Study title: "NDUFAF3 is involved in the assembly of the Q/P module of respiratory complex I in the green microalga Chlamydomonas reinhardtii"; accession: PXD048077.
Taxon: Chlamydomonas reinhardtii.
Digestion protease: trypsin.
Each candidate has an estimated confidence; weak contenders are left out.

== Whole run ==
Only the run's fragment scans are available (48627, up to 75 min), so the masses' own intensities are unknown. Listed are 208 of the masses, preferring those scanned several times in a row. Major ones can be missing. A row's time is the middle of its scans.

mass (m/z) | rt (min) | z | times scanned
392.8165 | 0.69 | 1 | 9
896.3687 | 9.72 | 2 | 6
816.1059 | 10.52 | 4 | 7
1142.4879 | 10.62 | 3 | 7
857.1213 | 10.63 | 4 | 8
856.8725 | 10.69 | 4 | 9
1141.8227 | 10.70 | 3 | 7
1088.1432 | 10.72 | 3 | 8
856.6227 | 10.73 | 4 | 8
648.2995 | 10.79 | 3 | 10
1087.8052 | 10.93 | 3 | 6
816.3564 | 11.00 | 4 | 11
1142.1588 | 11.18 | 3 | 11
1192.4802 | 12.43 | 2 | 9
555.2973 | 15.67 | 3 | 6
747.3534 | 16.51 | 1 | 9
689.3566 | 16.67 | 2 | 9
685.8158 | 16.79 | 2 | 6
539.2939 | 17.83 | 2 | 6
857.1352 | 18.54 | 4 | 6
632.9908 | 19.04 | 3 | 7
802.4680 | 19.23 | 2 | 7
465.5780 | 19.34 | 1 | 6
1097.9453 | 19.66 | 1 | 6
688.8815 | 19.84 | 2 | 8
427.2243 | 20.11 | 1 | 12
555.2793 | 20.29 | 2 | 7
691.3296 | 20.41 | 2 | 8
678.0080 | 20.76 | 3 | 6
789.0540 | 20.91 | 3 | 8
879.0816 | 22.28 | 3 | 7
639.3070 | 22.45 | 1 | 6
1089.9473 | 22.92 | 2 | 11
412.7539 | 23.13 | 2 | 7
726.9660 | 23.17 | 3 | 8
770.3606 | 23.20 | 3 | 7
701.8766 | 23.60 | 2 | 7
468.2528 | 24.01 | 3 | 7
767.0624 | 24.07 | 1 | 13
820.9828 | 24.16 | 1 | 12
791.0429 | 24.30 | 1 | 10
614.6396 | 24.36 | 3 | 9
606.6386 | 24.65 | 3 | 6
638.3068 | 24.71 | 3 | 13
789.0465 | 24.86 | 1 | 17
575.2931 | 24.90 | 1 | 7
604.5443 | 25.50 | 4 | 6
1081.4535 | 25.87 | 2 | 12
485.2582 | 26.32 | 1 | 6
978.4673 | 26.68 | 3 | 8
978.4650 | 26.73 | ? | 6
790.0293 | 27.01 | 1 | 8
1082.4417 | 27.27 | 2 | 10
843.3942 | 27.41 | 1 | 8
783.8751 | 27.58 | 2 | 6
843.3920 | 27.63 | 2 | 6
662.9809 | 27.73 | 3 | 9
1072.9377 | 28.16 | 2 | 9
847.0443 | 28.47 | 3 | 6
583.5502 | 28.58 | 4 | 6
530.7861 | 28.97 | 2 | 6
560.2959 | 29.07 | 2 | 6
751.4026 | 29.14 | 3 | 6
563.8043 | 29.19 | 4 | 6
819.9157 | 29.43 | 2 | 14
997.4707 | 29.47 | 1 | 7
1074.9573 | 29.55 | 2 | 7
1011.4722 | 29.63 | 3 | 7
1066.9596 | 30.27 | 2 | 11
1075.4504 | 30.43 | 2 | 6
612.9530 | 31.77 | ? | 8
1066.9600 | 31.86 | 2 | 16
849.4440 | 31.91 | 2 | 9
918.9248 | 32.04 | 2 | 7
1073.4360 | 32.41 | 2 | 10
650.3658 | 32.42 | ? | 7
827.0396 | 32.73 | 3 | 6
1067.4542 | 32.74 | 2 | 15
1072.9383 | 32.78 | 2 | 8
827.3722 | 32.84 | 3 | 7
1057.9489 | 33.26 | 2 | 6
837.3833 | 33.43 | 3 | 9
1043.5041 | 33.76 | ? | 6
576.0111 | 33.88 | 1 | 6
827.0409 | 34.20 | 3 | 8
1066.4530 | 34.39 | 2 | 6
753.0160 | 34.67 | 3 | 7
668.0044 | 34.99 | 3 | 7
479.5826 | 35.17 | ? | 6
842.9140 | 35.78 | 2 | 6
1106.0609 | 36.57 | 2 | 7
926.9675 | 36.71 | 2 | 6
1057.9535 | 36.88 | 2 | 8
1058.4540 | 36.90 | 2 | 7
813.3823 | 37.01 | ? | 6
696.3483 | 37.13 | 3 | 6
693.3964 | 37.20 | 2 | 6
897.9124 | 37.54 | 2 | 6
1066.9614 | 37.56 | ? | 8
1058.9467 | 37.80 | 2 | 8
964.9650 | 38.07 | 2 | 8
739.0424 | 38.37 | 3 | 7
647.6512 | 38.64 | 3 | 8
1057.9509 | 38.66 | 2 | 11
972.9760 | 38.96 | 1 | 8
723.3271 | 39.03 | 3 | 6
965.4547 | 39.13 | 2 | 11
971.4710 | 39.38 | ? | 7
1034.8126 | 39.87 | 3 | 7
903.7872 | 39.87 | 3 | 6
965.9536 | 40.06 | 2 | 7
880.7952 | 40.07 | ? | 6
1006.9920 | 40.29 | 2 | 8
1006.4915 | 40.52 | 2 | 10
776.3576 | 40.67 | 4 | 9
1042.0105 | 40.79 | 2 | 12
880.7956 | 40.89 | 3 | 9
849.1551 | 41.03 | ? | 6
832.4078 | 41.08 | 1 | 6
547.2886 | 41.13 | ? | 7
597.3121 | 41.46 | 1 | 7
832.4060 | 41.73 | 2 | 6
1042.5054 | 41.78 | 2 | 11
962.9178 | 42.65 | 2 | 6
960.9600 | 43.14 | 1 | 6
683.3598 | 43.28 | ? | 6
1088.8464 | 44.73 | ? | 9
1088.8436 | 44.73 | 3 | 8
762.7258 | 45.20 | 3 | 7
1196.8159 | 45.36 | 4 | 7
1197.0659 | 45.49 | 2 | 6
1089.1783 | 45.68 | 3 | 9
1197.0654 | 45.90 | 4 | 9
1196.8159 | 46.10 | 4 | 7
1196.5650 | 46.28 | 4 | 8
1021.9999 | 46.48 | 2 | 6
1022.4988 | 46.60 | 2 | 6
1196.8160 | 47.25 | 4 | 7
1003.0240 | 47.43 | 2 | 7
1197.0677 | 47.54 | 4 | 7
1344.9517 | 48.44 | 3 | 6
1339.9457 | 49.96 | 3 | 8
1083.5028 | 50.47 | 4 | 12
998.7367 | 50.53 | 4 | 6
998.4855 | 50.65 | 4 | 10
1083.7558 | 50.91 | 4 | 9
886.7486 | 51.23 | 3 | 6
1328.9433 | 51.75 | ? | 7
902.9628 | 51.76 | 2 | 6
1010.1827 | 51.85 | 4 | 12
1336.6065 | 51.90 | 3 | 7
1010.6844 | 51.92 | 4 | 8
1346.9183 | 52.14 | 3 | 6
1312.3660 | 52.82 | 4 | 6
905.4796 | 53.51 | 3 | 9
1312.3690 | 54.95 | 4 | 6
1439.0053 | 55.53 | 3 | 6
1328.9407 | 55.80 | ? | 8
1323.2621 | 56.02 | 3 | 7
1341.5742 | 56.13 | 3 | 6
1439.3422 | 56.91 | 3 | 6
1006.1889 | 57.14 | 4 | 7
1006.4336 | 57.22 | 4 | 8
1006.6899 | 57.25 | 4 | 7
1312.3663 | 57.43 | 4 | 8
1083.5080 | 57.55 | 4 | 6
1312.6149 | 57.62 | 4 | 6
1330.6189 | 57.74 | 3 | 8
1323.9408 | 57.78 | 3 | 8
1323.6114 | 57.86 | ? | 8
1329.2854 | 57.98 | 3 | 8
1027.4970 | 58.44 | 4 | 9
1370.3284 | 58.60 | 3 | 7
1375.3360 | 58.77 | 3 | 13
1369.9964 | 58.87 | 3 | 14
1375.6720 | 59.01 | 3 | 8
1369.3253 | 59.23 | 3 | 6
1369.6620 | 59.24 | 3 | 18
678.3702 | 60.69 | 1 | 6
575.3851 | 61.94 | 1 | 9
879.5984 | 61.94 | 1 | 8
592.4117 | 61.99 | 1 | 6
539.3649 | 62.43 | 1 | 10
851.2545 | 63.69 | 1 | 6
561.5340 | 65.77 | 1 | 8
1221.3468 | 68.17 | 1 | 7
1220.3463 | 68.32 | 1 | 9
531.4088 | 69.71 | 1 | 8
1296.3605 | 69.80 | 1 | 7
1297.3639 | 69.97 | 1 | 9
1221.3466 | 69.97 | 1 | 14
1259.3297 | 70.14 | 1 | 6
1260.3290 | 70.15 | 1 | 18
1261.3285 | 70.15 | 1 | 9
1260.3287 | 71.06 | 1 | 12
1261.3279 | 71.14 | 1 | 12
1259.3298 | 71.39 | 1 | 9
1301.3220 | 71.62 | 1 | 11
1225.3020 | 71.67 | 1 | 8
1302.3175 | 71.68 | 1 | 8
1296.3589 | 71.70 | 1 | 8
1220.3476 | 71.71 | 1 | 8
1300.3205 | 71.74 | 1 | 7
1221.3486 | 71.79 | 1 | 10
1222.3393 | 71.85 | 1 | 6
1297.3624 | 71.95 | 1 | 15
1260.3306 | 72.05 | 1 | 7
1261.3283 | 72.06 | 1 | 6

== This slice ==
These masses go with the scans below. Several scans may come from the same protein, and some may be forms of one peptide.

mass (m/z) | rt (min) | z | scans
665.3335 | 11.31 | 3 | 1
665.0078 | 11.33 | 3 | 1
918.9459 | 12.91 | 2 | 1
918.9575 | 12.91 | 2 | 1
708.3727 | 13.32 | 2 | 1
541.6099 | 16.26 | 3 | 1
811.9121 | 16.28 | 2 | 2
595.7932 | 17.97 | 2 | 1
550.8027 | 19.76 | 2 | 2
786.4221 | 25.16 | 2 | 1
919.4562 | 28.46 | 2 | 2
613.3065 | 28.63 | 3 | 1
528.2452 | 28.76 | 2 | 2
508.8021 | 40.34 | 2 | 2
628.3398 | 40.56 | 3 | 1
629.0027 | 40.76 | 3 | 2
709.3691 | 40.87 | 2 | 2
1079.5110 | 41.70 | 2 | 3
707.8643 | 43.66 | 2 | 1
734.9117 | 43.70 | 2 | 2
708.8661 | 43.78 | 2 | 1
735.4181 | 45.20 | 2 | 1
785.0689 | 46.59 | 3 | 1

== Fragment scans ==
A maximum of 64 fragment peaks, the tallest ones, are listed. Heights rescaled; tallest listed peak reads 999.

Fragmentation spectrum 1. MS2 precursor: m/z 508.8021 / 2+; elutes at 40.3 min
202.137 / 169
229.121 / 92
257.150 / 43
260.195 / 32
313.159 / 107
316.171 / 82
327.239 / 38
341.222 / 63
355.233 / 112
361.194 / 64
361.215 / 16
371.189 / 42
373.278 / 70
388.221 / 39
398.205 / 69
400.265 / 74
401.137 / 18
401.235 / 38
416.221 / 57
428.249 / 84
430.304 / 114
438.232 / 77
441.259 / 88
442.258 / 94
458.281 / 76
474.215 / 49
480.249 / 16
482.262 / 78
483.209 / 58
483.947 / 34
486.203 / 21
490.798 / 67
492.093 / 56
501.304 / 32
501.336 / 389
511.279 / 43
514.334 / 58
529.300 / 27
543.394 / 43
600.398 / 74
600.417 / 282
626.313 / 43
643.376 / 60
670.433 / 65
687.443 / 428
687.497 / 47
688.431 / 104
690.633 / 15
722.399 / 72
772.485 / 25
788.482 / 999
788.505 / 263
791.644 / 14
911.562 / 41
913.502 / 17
Putative IDs:
  DLTSVAGLIK (confidence 0.99)
Source protein: Pentacotripeptide-repeat region of PRORP domain-containing protein (CHLRE_09g412150v5, A0A2K3DFQ8)
Annotated peaks:
229.121	b2
260.195	y2
355.233	int AGLI
373.278	y3
430.304	y4
501.336	y5
600.417	y6
626.313	b7-H2O
687.443	y7
788.482	y8

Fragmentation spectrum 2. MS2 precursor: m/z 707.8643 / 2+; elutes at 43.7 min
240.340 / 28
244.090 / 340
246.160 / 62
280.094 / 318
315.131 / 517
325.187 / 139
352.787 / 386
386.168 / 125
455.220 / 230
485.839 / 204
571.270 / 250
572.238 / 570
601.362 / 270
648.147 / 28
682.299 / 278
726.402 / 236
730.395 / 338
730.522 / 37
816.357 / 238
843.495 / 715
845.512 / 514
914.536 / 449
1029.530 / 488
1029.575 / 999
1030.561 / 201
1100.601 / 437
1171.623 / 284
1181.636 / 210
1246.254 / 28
Putative IDs:
  DQAADALELLEAR (confidence 0.99)
Source protein: Pentacotripeptide-repeat region of PRORP domain-containing protein (CHLRE_09g412150v5, A0A2K3DFQ8)
Annotated peaks:
244.090	b2
246.160	y2
315.131	b3
386.168	b4
572.238	b6
601.362	y5
730.395	y6
843.495	y7
914.536	y8
1029.575	y9
1100.601	y10
1171.623	y11

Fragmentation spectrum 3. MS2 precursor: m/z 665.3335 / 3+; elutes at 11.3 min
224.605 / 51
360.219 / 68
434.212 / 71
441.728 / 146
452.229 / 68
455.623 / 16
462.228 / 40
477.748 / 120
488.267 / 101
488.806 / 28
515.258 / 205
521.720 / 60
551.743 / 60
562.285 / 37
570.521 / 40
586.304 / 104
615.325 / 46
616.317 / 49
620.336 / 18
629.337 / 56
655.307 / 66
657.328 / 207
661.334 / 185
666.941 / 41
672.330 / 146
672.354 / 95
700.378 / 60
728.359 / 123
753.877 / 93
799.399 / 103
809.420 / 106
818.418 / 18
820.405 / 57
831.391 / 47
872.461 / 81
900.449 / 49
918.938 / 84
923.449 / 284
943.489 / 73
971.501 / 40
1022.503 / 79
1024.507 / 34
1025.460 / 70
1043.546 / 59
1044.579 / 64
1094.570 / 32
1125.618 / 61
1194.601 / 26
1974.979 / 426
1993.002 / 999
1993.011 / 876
Putative IDs:
  RATADAAAATAVGGHGQAGPSR via the M+1 peak (confidence 0.99)
Source protein: Pentacotripeptide-repeat region of PRORP domain-containing protein (CHLRE_09g412150v5, A0A2K3DFQ8)
Annotated peaks:
441.728	b10-H2O^2+
462.228	y10^2+
515.258	b5
586.304	b6
615.325	y6
629.337	a7
655.307	y7-NH3
657.328	b7
661.334	b15^2+
672.354	y7
700.378	a8
728.359	b8
753.877	b17^2+
799.399	b9
872.461	a10
900.449	b10
918.938	y21^2+
923.449	y10
971.501	b11
1022.503	y11
1194.601	y13
1993.002	precursor

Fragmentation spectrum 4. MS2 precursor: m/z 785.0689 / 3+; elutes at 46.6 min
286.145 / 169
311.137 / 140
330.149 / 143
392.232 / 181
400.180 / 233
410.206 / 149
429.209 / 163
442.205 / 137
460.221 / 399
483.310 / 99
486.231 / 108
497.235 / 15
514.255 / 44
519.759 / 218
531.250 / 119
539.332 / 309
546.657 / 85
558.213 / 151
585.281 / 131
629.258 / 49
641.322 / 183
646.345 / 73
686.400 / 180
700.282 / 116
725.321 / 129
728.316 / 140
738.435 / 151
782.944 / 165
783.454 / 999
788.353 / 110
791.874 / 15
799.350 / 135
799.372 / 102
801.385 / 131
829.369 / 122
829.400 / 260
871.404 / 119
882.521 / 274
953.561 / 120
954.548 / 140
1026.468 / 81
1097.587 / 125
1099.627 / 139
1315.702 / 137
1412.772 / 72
Putative IDs:
  VADAAADGGAAAPFAGSAVPFGPPLR (confidence 0.90)
Source protein: Pentacotripeptide-repeat region of PRORP domain-containing protein (CHLRE_09g412150v5, A0A2K3DFQ8)
Annotated peaks:
286.145	b3
392.232	y7^2+
410.206	b5-H2O
460.221	int PFAGS
539.332	y5
686.400	y6
728.316	b9
783.454	y7
799.350	b10
882.521	y8
953.561	y9
1315.702	y13
1412.772	y14

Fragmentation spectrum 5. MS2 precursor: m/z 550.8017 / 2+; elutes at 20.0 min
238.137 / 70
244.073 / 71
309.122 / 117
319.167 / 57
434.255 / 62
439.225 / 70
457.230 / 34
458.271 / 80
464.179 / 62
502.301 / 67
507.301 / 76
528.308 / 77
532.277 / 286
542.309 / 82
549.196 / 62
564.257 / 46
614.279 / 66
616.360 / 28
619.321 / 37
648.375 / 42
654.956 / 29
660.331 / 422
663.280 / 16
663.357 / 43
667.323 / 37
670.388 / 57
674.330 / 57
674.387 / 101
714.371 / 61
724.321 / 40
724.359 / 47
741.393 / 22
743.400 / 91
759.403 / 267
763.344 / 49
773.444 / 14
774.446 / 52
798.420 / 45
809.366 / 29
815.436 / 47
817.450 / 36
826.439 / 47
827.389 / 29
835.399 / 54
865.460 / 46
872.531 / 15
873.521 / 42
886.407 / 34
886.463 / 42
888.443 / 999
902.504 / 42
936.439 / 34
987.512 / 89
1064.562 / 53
Putative IDs:
  LVEVQEEVR (confidence 0.99)
Source protein: Pentacotripeptide-repeat region of PRORP domain-containing protein (CHLRE_09g412150v5, A0A2K3DFQ8)
Annotated peaks:
532.277	y4
660.331	y5
741.393	y6-H2O
759.403	y6
888.443	y7
987.512	y8

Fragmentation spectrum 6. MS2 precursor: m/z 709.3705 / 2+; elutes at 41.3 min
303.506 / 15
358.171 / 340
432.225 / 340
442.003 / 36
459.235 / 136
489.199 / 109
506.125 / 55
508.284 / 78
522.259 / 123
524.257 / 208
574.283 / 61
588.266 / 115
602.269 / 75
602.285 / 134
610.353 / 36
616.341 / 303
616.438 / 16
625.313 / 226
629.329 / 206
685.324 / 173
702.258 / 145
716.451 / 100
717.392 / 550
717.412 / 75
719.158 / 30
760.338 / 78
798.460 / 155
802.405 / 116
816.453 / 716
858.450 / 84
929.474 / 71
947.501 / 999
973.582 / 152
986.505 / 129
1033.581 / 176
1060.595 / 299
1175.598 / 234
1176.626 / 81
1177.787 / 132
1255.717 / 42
Putative IDs:
  LEDLMVTALEQR (confidence 0.99)
Source protein: Pentacotripeptide-repeat region of PRORP domain-containing protein (CHLRE_09g412150v5, A0A2K3DFQ8)
Annotated peaks:
432.225	y3
489.199	int EDLM
602.285	b5
616.341	y5
717.392	y6
798.460	y7-H2O
802.405	b7
816.453	y7
929.474	y8-H2O
947.501	y8
986.505	b9
1060.595	y9
1175.598	y10

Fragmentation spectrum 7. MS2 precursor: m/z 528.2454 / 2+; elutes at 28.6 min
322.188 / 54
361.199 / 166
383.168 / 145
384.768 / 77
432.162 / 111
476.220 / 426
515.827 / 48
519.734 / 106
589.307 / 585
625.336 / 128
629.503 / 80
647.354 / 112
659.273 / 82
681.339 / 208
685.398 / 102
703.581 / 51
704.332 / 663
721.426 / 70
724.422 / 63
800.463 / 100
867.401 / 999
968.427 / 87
Putative IDs:
  STYDIDWR (confidence 0.99)
Source protein: Pentacotripeptide-repeat region of PRORP domain-containing protein (CHLRE_09g412150v5, A0A2K3DFQ8)
Annotated peaks:
361.199	y2
476.220	y3
519.734	precursor-NH3^2+
589.307	y4
704.332	y5
867.401	y6

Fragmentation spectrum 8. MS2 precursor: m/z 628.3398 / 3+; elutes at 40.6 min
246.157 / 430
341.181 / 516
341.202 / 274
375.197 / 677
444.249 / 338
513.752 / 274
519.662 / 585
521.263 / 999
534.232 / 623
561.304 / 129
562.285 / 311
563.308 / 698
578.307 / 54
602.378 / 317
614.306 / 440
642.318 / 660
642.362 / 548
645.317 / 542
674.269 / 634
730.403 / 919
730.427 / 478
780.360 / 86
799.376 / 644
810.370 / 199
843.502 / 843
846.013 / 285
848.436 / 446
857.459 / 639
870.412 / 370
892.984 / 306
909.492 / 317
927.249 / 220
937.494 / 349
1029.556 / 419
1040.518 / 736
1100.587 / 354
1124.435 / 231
Against scan 2, this peptide measures about 468.28 Da heavier. Shared peaks include that scan's y2, y6, y7, y9 and y10. Shifted by that mass: scan 2's b6 to 1040.518 (b11 here).
Putative IDs:
  VAAARDQAADALELLEAR (confidence 0.90)
Source protein: Pentacotripeptide-repeat region of PRORP domain-containing protein (CHLRE_09g412150v5, A0A2K3DFQ8)
Annotated peaks:
246.157	y2
375.197	y3
730.403	y6
843.502	y7
848.436	y16-NH3^2+
1029.556	y9
1040.518	b11
1100.587	y10

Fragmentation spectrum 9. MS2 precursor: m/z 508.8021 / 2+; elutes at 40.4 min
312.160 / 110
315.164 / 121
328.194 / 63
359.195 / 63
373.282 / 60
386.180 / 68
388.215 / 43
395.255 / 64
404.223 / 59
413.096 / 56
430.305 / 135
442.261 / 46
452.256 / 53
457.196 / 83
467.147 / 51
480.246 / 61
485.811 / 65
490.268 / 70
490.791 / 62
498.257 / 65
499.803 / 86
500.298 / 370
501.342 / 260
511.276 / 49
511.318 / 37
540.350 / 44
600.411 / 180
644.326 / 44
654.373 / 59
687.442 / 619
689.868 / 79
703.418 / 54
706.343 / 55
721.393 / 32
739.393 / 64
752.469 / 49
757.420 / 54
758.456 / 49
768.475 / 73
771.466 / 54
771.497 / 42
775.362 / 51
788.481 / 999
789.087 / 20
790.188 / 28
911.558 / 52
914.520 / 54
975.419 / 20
The same precursor as scan 1 and at about the same time. The peaks in common include scan 1's y3, y4, y5, y6 and y7.
Putative IDs:
  DLTSVAGLIK (confidence 0.99)
Source protein: Pentacotripeptide-repeat region of PRORP domain-containing protein (CHLRE_09g412150v5, A0A2K3DFQ8)
Annotated peaks:
312.160	b3-H2O
359.195	int TSVA
373.282	y3
430.305	y4
498.257	b5-H2O
499.803	precursor-H2O^2+
501.342	y5
600.411	y6
644.326	b7
687.442	y7
739.393	b8-H2O
757.420	b8
771.466	y8-NH3

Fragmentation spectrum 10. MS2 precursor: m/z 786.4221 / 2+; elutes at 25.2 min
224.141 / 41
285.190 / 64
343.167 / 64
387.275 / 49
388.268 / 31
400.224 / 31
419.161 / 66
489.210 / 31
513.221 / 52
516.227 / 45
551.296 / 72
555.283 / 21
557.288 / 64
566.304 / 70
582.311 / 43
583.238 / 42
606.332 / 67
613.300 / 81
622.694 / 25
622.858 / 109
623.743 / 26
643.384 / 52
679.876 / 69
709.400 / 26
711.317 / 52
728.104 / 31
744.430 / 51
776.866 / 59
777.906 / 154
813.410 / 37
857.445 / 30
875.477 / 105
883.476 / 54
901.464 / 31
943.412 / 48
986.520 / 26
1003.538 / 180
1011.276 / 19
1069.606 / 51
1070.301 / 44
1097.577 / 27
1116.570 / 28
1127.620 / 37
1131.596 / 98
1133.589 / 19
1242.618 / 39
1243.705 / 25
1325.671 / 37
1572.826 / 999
Putative IDs:
  AAAVQQQMTQQLVR (confidence 0.99)
Source protein: Pentacotripeptide-repeat region of PRORP domain-containing protein (CHLRE_09g412150v5, A0A2K3DFQ8)
Annotated peaks:
387.275	y3
489.210	int QQMT
516.227	int QQQM
551.296	b6-H2O
557.288	y9-H2O^2+
566.304	y9^2+
643.384	y5
679.876	y11^2+
744.430	y6
777.906	precursor-NH3^2+
875.477	y7
986.520	y8-NH3
1003.538	y8
1131.596	y9
1242.618	y10-NH3

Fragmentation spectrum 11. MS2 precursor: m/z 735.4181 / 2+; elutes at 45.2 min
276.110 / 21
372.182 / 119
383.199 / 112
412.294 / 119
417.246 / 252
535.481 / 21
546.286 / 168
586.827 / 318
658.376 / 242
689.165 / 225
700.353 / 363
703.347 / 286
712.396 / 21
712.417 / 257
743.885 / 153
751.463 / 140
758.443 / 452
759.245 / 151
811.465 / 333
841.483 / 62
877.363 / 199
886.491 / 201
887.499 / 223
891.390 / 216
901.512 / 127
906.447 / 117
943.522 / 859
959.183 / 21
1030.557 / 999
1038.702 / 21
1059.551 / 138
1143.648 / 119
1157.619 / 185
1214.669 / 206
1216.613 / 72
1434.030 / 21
Putative IDs:
  GVVAISGQVLEELR (confidence 0.99)
Source protein: Pentacotripeptide-repeat region of PRORP domain-containing protein (CHLRE_09g412150v5, A0A2K3DFQ8)
Annotated peaks:
417.246	y3
546.286	y4
712.396	b8
758.443	y6
811.465	b9
886.491	y7
887.499	y7 13C
943.522	y8
1030.557	y9
1143.648	y10
1214.669	y11

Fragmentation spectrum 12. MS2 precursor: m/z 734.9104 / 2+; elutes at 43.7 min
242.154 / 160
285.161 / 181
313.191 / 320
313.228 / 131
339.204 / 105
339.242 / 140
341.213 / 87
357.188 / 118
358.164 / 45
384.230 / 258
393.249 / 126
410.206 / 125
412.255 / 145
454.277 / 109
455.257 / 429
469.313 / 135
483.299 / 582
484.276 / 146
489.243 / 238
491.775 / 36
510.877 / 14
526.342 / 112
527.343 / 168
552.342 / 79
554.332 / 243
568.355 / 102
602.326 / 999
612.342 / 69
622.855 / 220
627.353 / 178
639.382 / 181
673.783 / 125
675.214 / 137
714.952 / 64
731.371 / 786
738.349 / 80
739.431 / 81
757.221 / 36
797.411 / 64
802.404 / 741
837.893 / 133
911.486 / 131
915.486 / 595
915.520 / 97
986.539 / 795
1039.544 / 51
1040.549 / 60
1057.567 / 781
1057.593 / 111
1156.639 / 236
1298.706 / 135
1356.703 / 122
Putative IDs:
  AVAAVAALAELDQAR (confidence 0.99)
Source protein: Pentacotripeptide-repeat region of PRORP domain-containing protein (CHLRE_09g412150v5, A0A2K3DFQ8)
Annotated peaks:
242.154	b3
313.191	b4
357.188	y3-NH3
358.164	int ELD
412.255	b5
483.299	b6
489.243	y4
554.332	b7
602.326	y5
731.371	y6
802.404	y7
915.486	y8
986.539	y9
1039.544	y10-H2O
1040.549	y10-NH3
1057.567	y10
1156.639	y11
1298.706	y13

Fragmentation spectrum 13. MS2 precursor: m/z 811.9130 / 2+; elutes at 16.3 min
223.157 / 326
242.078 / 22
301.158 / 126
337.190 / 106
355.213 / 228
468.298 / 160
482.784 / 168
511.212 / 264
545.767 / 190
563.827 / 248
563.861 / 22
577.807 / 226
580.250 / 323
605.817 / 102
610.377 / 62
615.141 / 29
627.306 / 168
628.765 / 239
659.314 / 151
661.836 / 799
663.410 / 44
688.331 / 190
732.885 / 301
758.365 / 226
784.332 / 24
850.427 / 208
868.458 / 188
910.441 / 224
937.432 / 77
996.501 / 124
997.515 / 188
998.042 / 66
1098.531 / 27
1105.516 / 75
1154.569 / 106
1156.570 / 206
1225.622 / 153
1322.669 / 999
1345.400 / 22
Putative IDs:
  SAAAPASAEEQAALHAK (confidence 0.99)
Source protein: Pentacotripeptide-repeat region of PRORP domain-containing protein (CHLRE_09g412150v5, A0A2K3DFQ8)
Annotated peaks:
355.213	y3
468.298	y4
610.377	y6
627.306	b8
661.836	y13^2+
732.885	y15^2+
850.427	y8-NH3
996.501	y9
1154.569	y11
1225.622	y12
1322.669	y13

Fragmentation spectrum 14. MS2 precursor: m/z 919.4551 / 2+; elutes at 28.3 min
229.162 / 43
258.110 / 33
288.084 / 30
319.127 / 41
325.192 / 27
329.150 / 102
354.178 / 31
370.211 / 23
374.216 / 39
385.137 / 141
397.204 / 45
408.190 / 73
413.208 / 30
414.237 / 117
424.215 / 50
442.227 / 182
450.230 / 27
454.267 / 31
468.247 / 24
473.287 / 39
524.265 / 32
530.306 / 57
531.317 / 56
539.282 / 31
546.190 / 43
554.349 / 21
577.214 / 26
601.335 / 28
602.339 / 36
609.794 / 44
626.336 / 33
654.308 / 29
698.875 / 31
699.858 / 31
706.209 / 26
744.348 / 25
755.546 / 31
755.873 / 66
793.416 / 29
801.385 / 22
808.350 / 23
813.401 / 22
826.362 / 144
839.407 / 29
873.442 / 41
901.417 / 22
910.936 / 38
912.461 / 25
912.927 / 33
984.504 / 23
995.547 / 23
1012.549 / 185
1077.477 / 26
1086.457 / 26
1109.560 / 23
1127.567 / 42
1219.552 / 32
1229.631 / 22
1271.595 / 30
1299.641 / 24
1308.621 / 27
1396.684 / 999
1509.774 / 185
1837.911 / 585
Putative IDs:
  AAADLPDGDPSGGLAGVAQR (confidence 0.99)
Source protein: Pentacotripeptide-repeat region of PRORP domain-containing protein (CHLRE_09g412150v5, A0A2K3DFQ8)
Annotated peaks:
258.110	int AAD
288.084	int DGD
329.150	b4
374.216	y3
385.137	int PDGD
414.237	a5
424.215	b5-H2O
442.227	b5
473.287	y4
530.306	y5
539.282	b6
601.335	y6
654.308	b7
808.350	b9-H2O
826.362	b9
839.407	y18-H2O^2+
910.936	precursor-NH3^2+
1012.549	y11
1109.560	y12-H2O
1127.567	y12
1219.552	b14-H2O
1299.641	y14
1308.621	b15
1396.684	y15
1509.774	y16
1837.911	precursor

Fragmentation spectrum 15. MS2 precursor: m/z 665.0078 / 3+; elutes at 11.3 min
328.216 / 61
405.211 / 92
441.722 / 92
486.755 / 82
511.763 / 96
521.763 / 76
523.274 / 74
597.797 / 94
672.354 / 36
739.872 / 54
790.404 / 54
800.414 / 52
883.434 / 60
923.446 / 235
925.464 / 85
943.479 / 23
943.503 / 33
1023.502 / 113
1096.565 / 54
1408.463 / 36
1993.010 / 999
Putative IDs:
  RATADAAAATAVGGHGQAGPSR (confidence 0.90)
Source protein: Pentacotripeptide-repeat region of PRORP domain-containing protein (CHLRE_09g412150v5, A0A2K3DFQ8)
Annotated peaks:
405.211	y8^2+
441.722	b10-H2O^2+
511.763	y11^2+
597.797	y13^2+
672.354	y7
739.872	y17^2+
883.434	y20^2+
923.446	y10
1993.010	precursor

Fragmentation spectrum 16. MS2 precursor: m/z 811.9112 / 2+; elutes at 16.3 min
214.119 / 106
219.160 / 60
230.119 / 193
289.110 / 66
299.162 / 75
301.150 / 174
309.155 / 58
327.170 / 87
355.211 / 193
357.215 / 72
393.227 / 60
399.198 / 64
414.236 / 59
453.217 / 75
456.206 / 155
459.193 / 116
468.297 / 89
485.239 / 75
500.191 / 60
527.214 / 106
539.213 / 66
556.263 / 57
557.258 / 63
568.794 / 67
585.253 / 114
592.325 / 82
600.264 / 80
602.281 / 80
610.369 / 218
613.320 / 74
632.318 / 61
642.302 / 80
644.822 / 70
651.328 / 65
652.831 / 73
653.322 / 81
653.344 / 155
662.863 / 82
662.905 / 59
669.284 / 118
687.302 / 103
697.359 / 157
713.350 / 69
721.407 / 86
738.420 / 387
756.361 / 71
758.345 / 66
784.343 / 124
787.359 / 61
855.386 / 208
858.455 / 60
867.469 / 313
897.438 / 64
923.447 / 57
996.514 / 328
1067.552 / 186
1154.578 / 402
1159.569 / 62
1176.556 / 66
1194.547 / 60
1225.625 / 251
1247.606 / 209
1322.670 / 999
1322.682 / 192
Same precursor as scan 13 and at about the same time. The peaks in common include scan 13's y3, y4, y6, y9, y11, y12 and y13.
Putative IDs:
  SAAAPASAEEQAALHAK (confidence 0.99)
Source protein: Pentacotripeptide-repeat region of PRORP domain-containing protein (CHLRE_09g412150v5, A0A2K3DFQ8)
Annotated peaks:
214.119	int AAA
301.150	b4
327.170	int APAS
355.211	y3
393.227	int AALH
468.297	y4
556.263	b7
568.794	y11-H2O^2+
585.253	int PASAEE
610.369	y6
613.320	y12^2+
652.831	y13-H2O^2+
653.322	y13-NH3^2+
697.359	y14^2+
721.407	y7-NH3
738.420	y7
756.361	b9
867.469	y8
996.514	y9
1067.552	y10
1154.578	y11
1225.625	y12
1322.670	y13

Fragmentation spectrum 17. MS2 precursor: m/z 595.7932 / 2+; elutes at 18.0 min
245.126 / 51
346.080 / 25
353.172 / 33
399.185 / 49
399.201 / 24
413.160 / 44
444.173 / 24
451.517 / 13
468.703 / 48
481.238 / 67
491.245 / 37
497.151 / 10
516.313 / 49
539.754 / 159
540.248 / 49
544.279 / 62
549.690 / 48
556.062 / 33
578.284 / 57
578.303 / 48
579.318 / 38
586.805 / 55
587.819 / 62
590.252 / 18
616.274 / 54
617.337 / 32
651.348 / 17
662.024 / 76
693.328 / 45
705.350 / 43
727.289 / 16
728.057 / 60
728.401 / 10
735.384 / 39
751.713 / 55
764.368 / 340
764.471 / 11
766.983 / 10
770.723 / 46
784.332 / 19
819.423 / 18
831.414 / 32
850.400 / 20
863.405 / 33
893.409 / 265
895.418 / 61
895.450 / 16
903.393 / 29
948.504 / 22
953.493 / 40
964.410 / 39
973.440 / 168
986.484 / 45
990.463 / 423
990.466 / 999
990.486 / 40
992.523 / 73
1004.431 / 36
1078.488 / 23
Putative IDs:
  LSPEADQFQR (confidence 0.99)
Source protein: Pentacotripeptide-repeat region of PRORP domain-containing protein (CHLRE_09g412150v5, A0A2K3DFQ8)
Annotated peaks:
444.173	int EADQ
578.303	y4
693.328	y5
764.368	y6
893.409	y7
973.440	y8-NH3
990.463	y8

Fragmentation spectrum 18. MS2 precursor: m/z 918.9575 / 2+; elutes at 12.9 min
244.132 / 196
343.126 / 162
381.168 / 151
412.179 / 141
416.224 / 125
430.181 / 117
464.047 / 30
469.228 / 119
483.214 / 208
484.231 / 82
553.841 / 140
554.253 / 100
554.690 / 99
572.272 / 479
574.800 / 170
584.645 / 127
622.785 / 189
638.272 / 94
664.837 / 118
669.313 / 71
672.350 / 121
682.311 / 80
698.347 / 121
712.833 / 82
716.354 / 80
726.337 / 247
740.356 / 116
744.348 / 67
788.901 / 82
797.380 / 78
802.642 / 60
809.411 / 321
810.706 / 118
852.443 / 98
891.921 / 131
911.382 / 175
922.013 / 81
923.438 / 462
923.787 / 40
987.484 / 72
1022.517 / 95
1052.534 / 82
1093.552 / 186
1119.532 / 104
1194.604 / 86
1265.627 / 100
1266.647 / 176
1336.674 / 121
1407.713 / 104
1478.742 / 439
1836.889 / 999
Putative IDs:
  ATADAAAATAVGGHGQAGPSR (confidence 0.99)
Source protein: Pentacotripeptide-repeat region of PRORP domain-containing protein (CHLRE_09g412150v5, A0A2K3DFQ8)
Annotated peaks:
244.132	b3
412.179	b5-H2O
416.224	y4
483.214	b6-H2O
554.253	b7-H2O
572.272	b7
672.350	y7
716.354	a9
726.337	b9-H2O
744.348	b9
797.380	y18^2+
809.411	y8
923.438	y10
1022.517	y11
1093.552	y12
1194.604	y13
1265.627	y14
1336.674	y15
1407.713	y16
1478.742	y17
1836.889	precursor

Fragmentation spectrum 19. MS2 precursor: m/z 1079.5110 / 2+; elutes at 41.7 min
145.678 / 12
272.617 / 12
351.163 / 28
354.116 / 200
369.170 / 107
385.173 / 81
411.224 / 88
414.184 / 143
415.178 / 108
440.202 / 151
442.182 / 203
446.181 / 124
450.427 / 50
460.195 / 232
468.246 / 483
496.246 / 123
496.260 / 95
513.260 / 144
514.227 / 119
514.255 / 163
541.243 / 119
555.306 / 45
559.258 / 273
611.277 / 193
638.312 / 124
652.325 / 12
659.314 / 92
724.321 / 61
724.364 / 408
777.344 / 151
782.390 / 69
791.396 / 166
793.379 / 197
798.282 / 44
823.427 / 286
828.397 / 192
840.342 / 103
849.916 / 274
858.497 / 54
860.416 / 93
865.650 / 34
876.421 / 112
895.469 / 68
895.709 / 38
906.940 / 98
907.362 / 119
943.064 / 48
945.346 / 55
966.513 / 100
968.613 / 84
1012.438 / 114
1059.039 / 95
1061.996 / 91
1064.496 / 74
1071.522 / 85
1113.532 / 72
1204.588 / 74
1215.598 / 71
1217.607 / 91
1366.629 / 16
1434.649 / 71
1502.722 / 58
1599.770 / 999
Putative IDs:
  ELGC(+57.02)VPTADSYAAVIDASYR (confidence 0.90)
Source protein: Pentacotripeptide-repeat region of PRORP domain-containing protein (CHLRE_09g412150v5, A0A2K3DFQ8)
Annotated peaks:
385.173	int PTAD
414.184	int GC(+57.02)VP
442.182	b4-H2O
460.195	b4
496.246	y4
541.243	b5-H2O
559.258	b5
611.277	y5
724.364	y6
791.396	y15-H2O^2+
823.427	y7
828.397	b8
849.916	y16^2+
1012.438	b10-H2O
1215.598	y11
1434.649	b14
1502.722	y14
1599.770	y15

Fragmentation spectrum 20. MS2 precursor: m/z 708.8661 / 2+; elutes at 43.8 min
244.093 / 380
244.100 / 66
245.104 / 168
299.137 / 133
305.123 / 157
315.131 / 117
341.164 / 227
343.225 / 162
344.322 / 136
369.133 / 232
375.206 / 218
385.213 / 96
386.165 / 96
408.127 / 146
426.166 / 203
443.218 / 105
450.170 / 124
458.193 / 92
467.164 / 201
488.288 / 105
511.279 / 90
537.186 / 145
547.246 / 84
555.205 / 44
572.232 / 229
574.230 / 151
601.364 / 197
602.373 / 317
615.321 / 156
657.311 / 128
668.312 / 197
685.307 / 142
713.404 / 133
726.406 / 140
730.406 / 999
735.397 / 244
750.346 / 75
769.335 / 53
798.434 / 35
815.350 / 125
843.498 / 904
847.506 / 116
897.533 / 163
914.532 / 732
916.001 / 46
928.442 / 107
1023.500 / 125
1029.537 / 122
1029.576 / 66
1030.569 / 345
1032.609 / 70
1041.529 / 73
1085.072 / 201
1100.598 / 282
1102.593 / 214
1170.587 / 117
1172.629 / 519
Putative IDs:
  DQAADALELLEAR via the M+2 peak (confidence 0.99)
Source protein: Pentacotripeptide-repeat region of PRORP domain-containing protein (CHLRE_09g412150v5, A0A2K3DFQ8)
Annotated peaks:
244.093	b2
315.131	b3
375.206	y3
386.165	b4
488.288	y4
555.205	b6-NH3
572.232	b6
601.364	y5
602.373	y5 13C
685.307	b7
730.406	y6
843.498	y7
914.532	y8
1023.500	b10-NH3
1029.576	y9
1100.598	y10

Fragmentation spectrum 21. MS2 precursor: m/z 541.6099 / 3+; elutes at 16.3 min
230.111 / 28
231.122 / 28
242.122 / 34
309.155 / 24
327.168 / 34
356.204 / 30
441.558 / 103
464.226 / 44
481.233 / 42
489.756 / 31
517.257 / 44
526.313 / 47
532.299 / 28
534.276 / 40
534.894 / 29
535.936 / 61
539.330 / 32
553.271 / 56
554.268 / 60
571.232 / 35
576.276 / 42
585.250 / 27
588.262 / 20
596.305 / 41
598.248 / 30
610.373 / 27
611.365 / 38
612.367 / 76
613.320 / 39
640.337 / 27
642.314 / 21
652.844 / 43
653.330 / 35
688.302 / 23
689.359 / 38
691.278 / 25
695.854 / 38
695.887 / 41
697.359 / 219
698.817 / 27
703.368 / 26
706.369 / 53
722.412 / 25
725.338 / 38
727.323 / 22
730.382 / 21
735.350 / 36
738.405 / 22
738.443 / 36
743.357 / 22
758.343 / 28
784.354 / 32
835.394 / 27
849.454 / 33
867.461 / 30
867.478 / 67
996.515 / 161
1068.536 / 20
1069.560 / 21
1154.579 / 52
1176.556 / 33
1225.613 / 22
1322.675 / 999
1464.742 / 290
Same neutral mass as scan 16, in a different charge state and at about the same time. Shared peaks include scan 16's y6, y8, y9, y11, y12, y12^2+, y13 and y14^2+.
Putative IDs:
  SAAAPASAEEQAALHAK (confidence 0.99)
Source protein: Pentacotripeptide-repeat region of PRORP domain-containing protein (CHLRE_09g412150v5, A0A2K3DFQ8)
Annotated peaks:
230.111	b3
327.168	int APAS
489.756	y9-H2O^2+
534.276	y10^2+
535.936	precursor-NH3^3+
539.330	y5
585.250	int PASAEE
610.373	y6
613.320	y12^2+
652.844	y13-H2O^2+
653.330	y13-NH3^2+
697.359	y14^2+
849.454	y8-H2O
867.461	y8
996.515	y9
1154.579	y11
1225.613	y12
1322.675	y13
1464.742	y15

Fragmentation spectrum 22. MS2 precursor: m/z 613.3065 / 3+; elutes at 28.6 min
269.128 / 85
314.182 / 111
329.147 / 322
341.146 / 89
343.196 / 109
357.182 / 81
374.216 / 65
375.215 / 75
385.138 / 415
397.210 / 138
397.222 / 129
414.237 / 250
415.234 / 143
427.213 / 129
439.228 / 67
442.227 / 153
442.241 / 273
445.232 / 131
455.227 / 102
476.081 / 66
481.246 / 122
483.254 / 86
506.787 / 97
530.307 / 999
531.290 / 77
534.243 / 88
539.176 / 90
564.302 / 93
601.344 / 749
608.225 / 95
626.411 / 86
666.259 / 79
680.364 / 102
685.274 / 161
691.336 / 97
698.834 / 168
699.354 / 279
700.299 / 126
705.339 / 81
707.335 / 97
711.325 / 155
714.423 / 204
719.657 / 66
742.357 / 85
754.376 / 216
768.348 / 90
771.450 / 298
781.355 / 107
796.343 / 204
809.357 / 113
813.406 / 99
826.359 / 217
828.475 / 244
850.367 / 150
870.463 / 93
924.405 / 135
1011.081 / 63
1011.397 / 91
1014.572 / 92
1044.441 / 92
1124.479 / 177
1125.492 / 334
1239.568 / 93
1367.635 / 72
Same neutral mass as scan 14, at another charge and at about the same time. Shared peaks include that scan's b4, b5, b9, y3, y5 and y6.
Putative IDs:
  AAADLPDGDPSGGLAGVAQR (confidence 0.99)
Source protein: Pentacotripeptide-repeat region of PRORP domain-containing protein (CHLRE_09g412150v5, A0A2K3DFQ8)
Annotated peaks:
329.147	b4
357.182	y3-NH3
374.216	y3
385.138	int PDGD
397.210	int ADLP
414.237	a5
442.227	b5
506.787	y11^2+
530.307	y5
564.302	y12^2+
601.344	y6
698.834	y15^2+
711.325	b8
714.423	y7
771.450	y8
826.359	b9
828.475	y9
1124.479	b13

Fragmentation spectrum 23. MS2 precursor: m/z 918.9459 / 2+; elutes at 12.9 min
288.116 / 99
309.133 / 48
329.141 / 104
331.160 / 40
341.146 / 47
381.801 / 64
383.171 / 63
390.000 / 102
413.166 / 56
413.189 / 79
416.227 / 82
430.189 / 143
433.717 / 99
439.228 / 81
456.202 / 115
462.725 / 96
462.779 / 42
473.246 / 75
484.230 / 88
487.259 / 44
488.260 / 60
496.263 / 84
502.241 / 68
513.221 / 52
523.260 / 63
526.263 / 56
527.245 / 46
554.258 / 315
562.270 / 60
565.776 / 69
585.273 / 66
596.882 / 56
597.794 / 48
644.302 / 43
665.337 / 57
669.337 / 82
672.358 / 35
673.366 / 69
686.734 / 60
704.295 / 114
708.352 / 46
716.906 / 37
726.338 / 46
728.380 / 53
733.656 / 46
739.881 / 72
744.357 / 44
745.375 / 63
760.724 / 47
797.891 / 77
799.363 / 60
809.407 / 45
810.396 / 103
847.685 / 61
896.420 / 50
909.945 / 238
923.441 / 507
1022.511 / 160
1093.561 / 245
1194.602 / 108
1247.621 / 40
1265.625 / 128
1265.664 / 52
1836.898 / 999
Same precursor as scan 18 and at about the same time. Shared peaks include that scan's b9, y4, y8, y10, y11, y12, y13 and y14.
Putative IDs:
  ATADAAAATAVGGHGQAGPSR (confidence 0.99)
Source protein: Pentacotripeptide-repeat region of PRORP domain-containing protein (CHLRE_09g412150v5, A0A2K3DFQ8)
Annotated peaks:
309.133	int GGHG
341.146	b4-H2O
416.227	y4
430.189	b5
487.259	y5
554.258	b7-H2O
597.794	y13^2+
726.338	b9-H2O
739.881	y17^2+
744.357	b9
809.407	y8
909.945	precursor-H2O^2+
923.441	y10
1022.511	y11
1093.561	y12
1194.602	y13
1247.621	y14-H2O
1265.625	y14
1836.898	precursor

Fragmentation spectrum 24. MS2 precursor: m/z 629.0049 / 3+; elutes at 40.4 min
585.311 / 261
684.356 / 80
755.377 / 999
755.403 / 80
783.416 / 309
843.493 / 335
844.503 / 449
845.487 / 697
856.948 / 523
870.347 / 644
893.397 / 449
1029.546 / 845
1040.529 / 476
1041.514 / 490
Putative IDs:
  VAAARDQAADALELLEAR via the M+2 peak (confidence 0.60)
Source protein: Pentacotripeptide-repeat region of PRORP domain-containing protein (CHLRE_09g412150v5, A0A2K3DFQ8), if the peptide is right
Annotated peaks:
783.416	b8
843.493	y7
844.503	y7 13C
856.948	y16^2+
1029.546	y9
1040.529	b11

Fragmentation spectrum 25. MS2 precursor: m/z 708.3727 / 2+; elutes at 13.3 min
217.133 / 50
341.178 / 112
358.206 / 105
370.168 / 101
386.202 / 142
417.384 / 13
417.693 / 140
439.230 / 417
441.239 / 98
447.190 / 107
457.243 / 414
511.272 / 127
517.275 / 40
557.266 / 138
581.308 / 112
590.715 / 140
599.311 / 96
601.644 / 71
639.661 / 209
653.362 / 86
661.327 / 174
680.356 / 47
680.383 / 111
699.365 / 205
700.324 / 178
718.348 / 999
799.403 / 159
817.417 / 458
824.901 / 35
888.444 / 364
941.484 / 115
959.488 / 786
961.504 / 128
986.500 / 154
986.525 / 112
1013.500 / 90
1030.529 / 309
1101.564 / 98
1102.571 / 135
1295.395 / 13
Putative IDs:
  ATAAAAAAVGSGSGTPR (confidence 0.99)
Source protein: Pentacotripeptide-repeat region of PRORP domain-containing protein (CHLRE_09g412150v5, A0A2K3DFQ8)
Annotated peaks:
358.206	a5
386.202	b5
439.230	b6-H2O
457.243	b6
517.275	y5
557.266	y6-NH3
581.308	b8-H2O
599.311	b8
661.327	y7
680.383	b9-H2O
699.365	precursor-H2O^2+
700.324	y8-H2O
718.348	y8
799.403	y9-H2O
817.417	y9
888.444	y10
941.484	y11-H2O
959.488	y11
986.500	b13
1013.500	y12-NH3
1030.529	y12
1101.564	y13
1102.571	y13 13C

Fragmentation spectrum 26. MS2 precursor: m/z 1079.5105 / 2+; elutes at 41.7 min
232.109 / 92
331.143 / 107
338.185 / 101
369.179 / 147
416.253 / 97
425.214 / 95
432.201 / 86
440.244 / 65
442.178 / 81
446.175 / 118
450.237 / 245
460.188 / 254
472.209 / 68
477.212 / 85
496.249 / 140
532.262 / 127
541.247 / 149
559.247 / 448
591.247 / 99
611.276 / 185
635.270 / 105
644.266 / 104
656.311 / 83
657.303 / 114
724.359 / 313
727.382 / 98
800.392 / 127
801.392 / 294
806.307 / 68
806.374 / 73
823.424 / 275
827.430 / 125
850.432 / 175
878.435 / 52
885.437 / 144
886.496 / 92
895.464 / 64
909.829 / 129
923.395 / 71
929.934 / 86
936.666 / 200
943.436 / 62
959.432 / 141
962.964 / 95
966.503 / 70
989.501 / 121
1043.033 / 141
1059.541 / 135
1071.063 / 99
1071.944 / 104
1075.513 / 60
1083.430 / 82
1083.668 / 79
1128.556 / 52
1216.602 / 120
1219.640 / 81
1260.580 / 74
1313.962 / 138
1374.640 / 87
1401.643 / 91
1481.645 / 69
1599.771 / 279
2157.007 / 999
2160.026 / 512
Same precursor as scan 19 and at about the same time. Recurring here: that scan's b4, b5, y4, y5, y6, y7 and y15.
Putative IDs:
  ELGC(+57.02)VPTADSYAAVIDASYR (confidence 0.99)
Source protein: Pentacotripeptide-repeat region of PRORP domain-containing protein (CHLRE_09g412150v5, A0A2K3DFQ8)
Annotated peaks:
331.143	int LGC(+57.02)
338.185	y2
425.214	y3
442.178	b4-H2O
460.188	b4
496.249	y4
541.247	b5-H2O
559.247	b5
611.276	y5
635.270	int PTADSY
656.311	b6
657.303	y12-NH3^2+
724.359	y6
800.392	y15^2+
823.424	y7
929.934	y17^2+
943.436	b9
1128.556	y10
1401.643	y13
1599.771	y15

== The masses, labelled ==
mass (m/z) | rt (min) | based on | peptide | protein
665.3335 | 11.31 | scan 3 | RATADAAAATAVGGHGQAGPSR via the M+1 peak | Pentacotripeptide-repeat region of PRORP domain-containing protein (A0A2K3DFQ8)
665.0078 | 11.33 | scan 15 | RATADAAAATAVGGHGQAGPSR | Pentacotripeptide-repeat region of PRORP domain-containing protein (A0A2K3DFQ8)
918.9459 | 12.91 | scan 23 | ATADAAAATAVGGHGQAGPSR | Pentacotripeptide-repeat region of PRORP domain-containing protein (A0A2K3DFQ8)
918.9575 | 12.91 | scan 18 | ATADAAAATAVGGHGQAGPSR | Pentacotripeptide-repeat region of PRORP domain-containing protein (A0A2K3DFQ8)
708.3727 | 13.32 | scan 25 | ATAAAAAAVGSGSGTPR | Pentacotripeptide-repeat region of PRORP domain-containing protein (A0A2K3DFQ8)
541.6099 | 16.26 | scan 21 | SAAAPASAEEQAALHAK | Pentacotripeptide-repeat region of PRORP domain-containing protein (A0A2K3DFQ8)
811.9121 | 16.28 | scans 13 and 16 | SAAAPASAEEQAALHAK | Pentacotripeptide-repeat region of PRORP domain-containing protein (A0A2K3DFQ8)
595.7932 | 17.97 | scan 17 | LSPEADQFQR | Pentacotripeptide-repeat region of PRORP domain-containing protein (A0A2K3DFQ8)
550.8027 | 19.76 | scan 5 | LVEVQEEVR | Pentacotripeptide-repeat region of PRORP domain-containing protein (A0A2K3DFQ8)
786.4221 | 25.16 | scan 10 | AAAVQQQMTQQLVR | Pentacotripeptide-repeat region of PRORP domain-containing protein (A0A2K3DFQ8)
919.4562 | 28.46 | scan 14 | AAADLPDGDPSGGLAGVAQR | Pentacotripeptide-repeat region of PRORP domain-containing protein (A0A2K3DFQ8)
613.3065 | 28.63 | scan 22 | AAADLPDGDPSGGLAGVAQR | Pentacotripeptide-repeat region of PRORP domain-containing protein (A0A2K3DFQ8)
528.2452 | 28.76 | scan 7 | STYDIDWR | Pentacotripeptide-repeat region of PRORP domain-containing protein (A0A2K3DFQ8)
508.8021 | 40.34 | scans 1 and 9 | DLTSVAGLIK | Pentacotripeptide-repeat region of PRORP domain-containing protein (A0A2K3DFQ8)
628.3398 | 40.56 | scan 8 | VAAARDQAADALELLEAR | Pentacotripeptide-repeat region of PRORP domain-containing protein (A0A2K3DFQ8)
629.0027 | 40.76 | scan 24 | VAAARDQAADALELLEAR via the M+2 peak (uncertain) | Pentacotripeptide-repeat region of PRORP domain-containing protein (A0A2K3DFQ8), if the peptide is right
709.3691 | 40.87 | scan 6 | LEDLMVTALEQR | Pentacotripeptide-repeat region of PRORP domain-containing protein (A0A2K3DFQ8)
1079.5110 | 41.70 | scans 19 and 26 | ELGC(+57.02)VPTADSYAAVIDASYR | Pentacotripeptide-repeat region of PRORP domain-containing protein (A0A2K3DFQ8)
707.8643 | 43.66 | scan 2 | DQAADALELLEAR | Pentacotripeptide-repeat region of PRORP domain-containing protein (A0A2K3DFQ8)
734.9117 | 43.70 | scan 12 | AVAAVAALAELDQAR | Pentacotripeptide-repeat region of PRORP domain-containing protein (A0A2K3DFQ8)
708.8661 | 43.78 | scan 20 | DQAADALELLEAR via the M+2 peak | Pentacotripeptide-repeat region of PRORP domain-containing protein (A0A2K3DFQ8)
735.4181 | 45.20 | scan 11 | GVVAISGQVLEELR | Pentacotripeptide-repeat region of PRORP domain-containing protein (A0A2K3DFQ8)
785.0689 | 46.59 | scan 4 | VADAAADGGAAAPFAGSAVPFGPPLR | Pentacotripeptide-repeat region of PRORP domain-containing protein (A0A2K3DFQ8)

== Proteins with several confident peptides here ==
- Scans 1, 2, 3, 4, 5, 6, 7, 8, 9, 10, 11, 12, 13, 14, 15, 16, 17, 18, 19, 20, 21, 22, 23, 25 and 26: 17 peptides of Pentacotripeptide-repeat region of PRORP domain-containing protein (CHLRE_09g412150v5, A0A2K3DFQ8). These scans cover residues 132-148, 156-165, 178-194, 210-239, 347-360, 446-457, 536-553, 686-700, 760-785, 792-801, 805-824, 856-875, 889-902 and 920-928 of its 964 residues. Scan 24 may belong here too.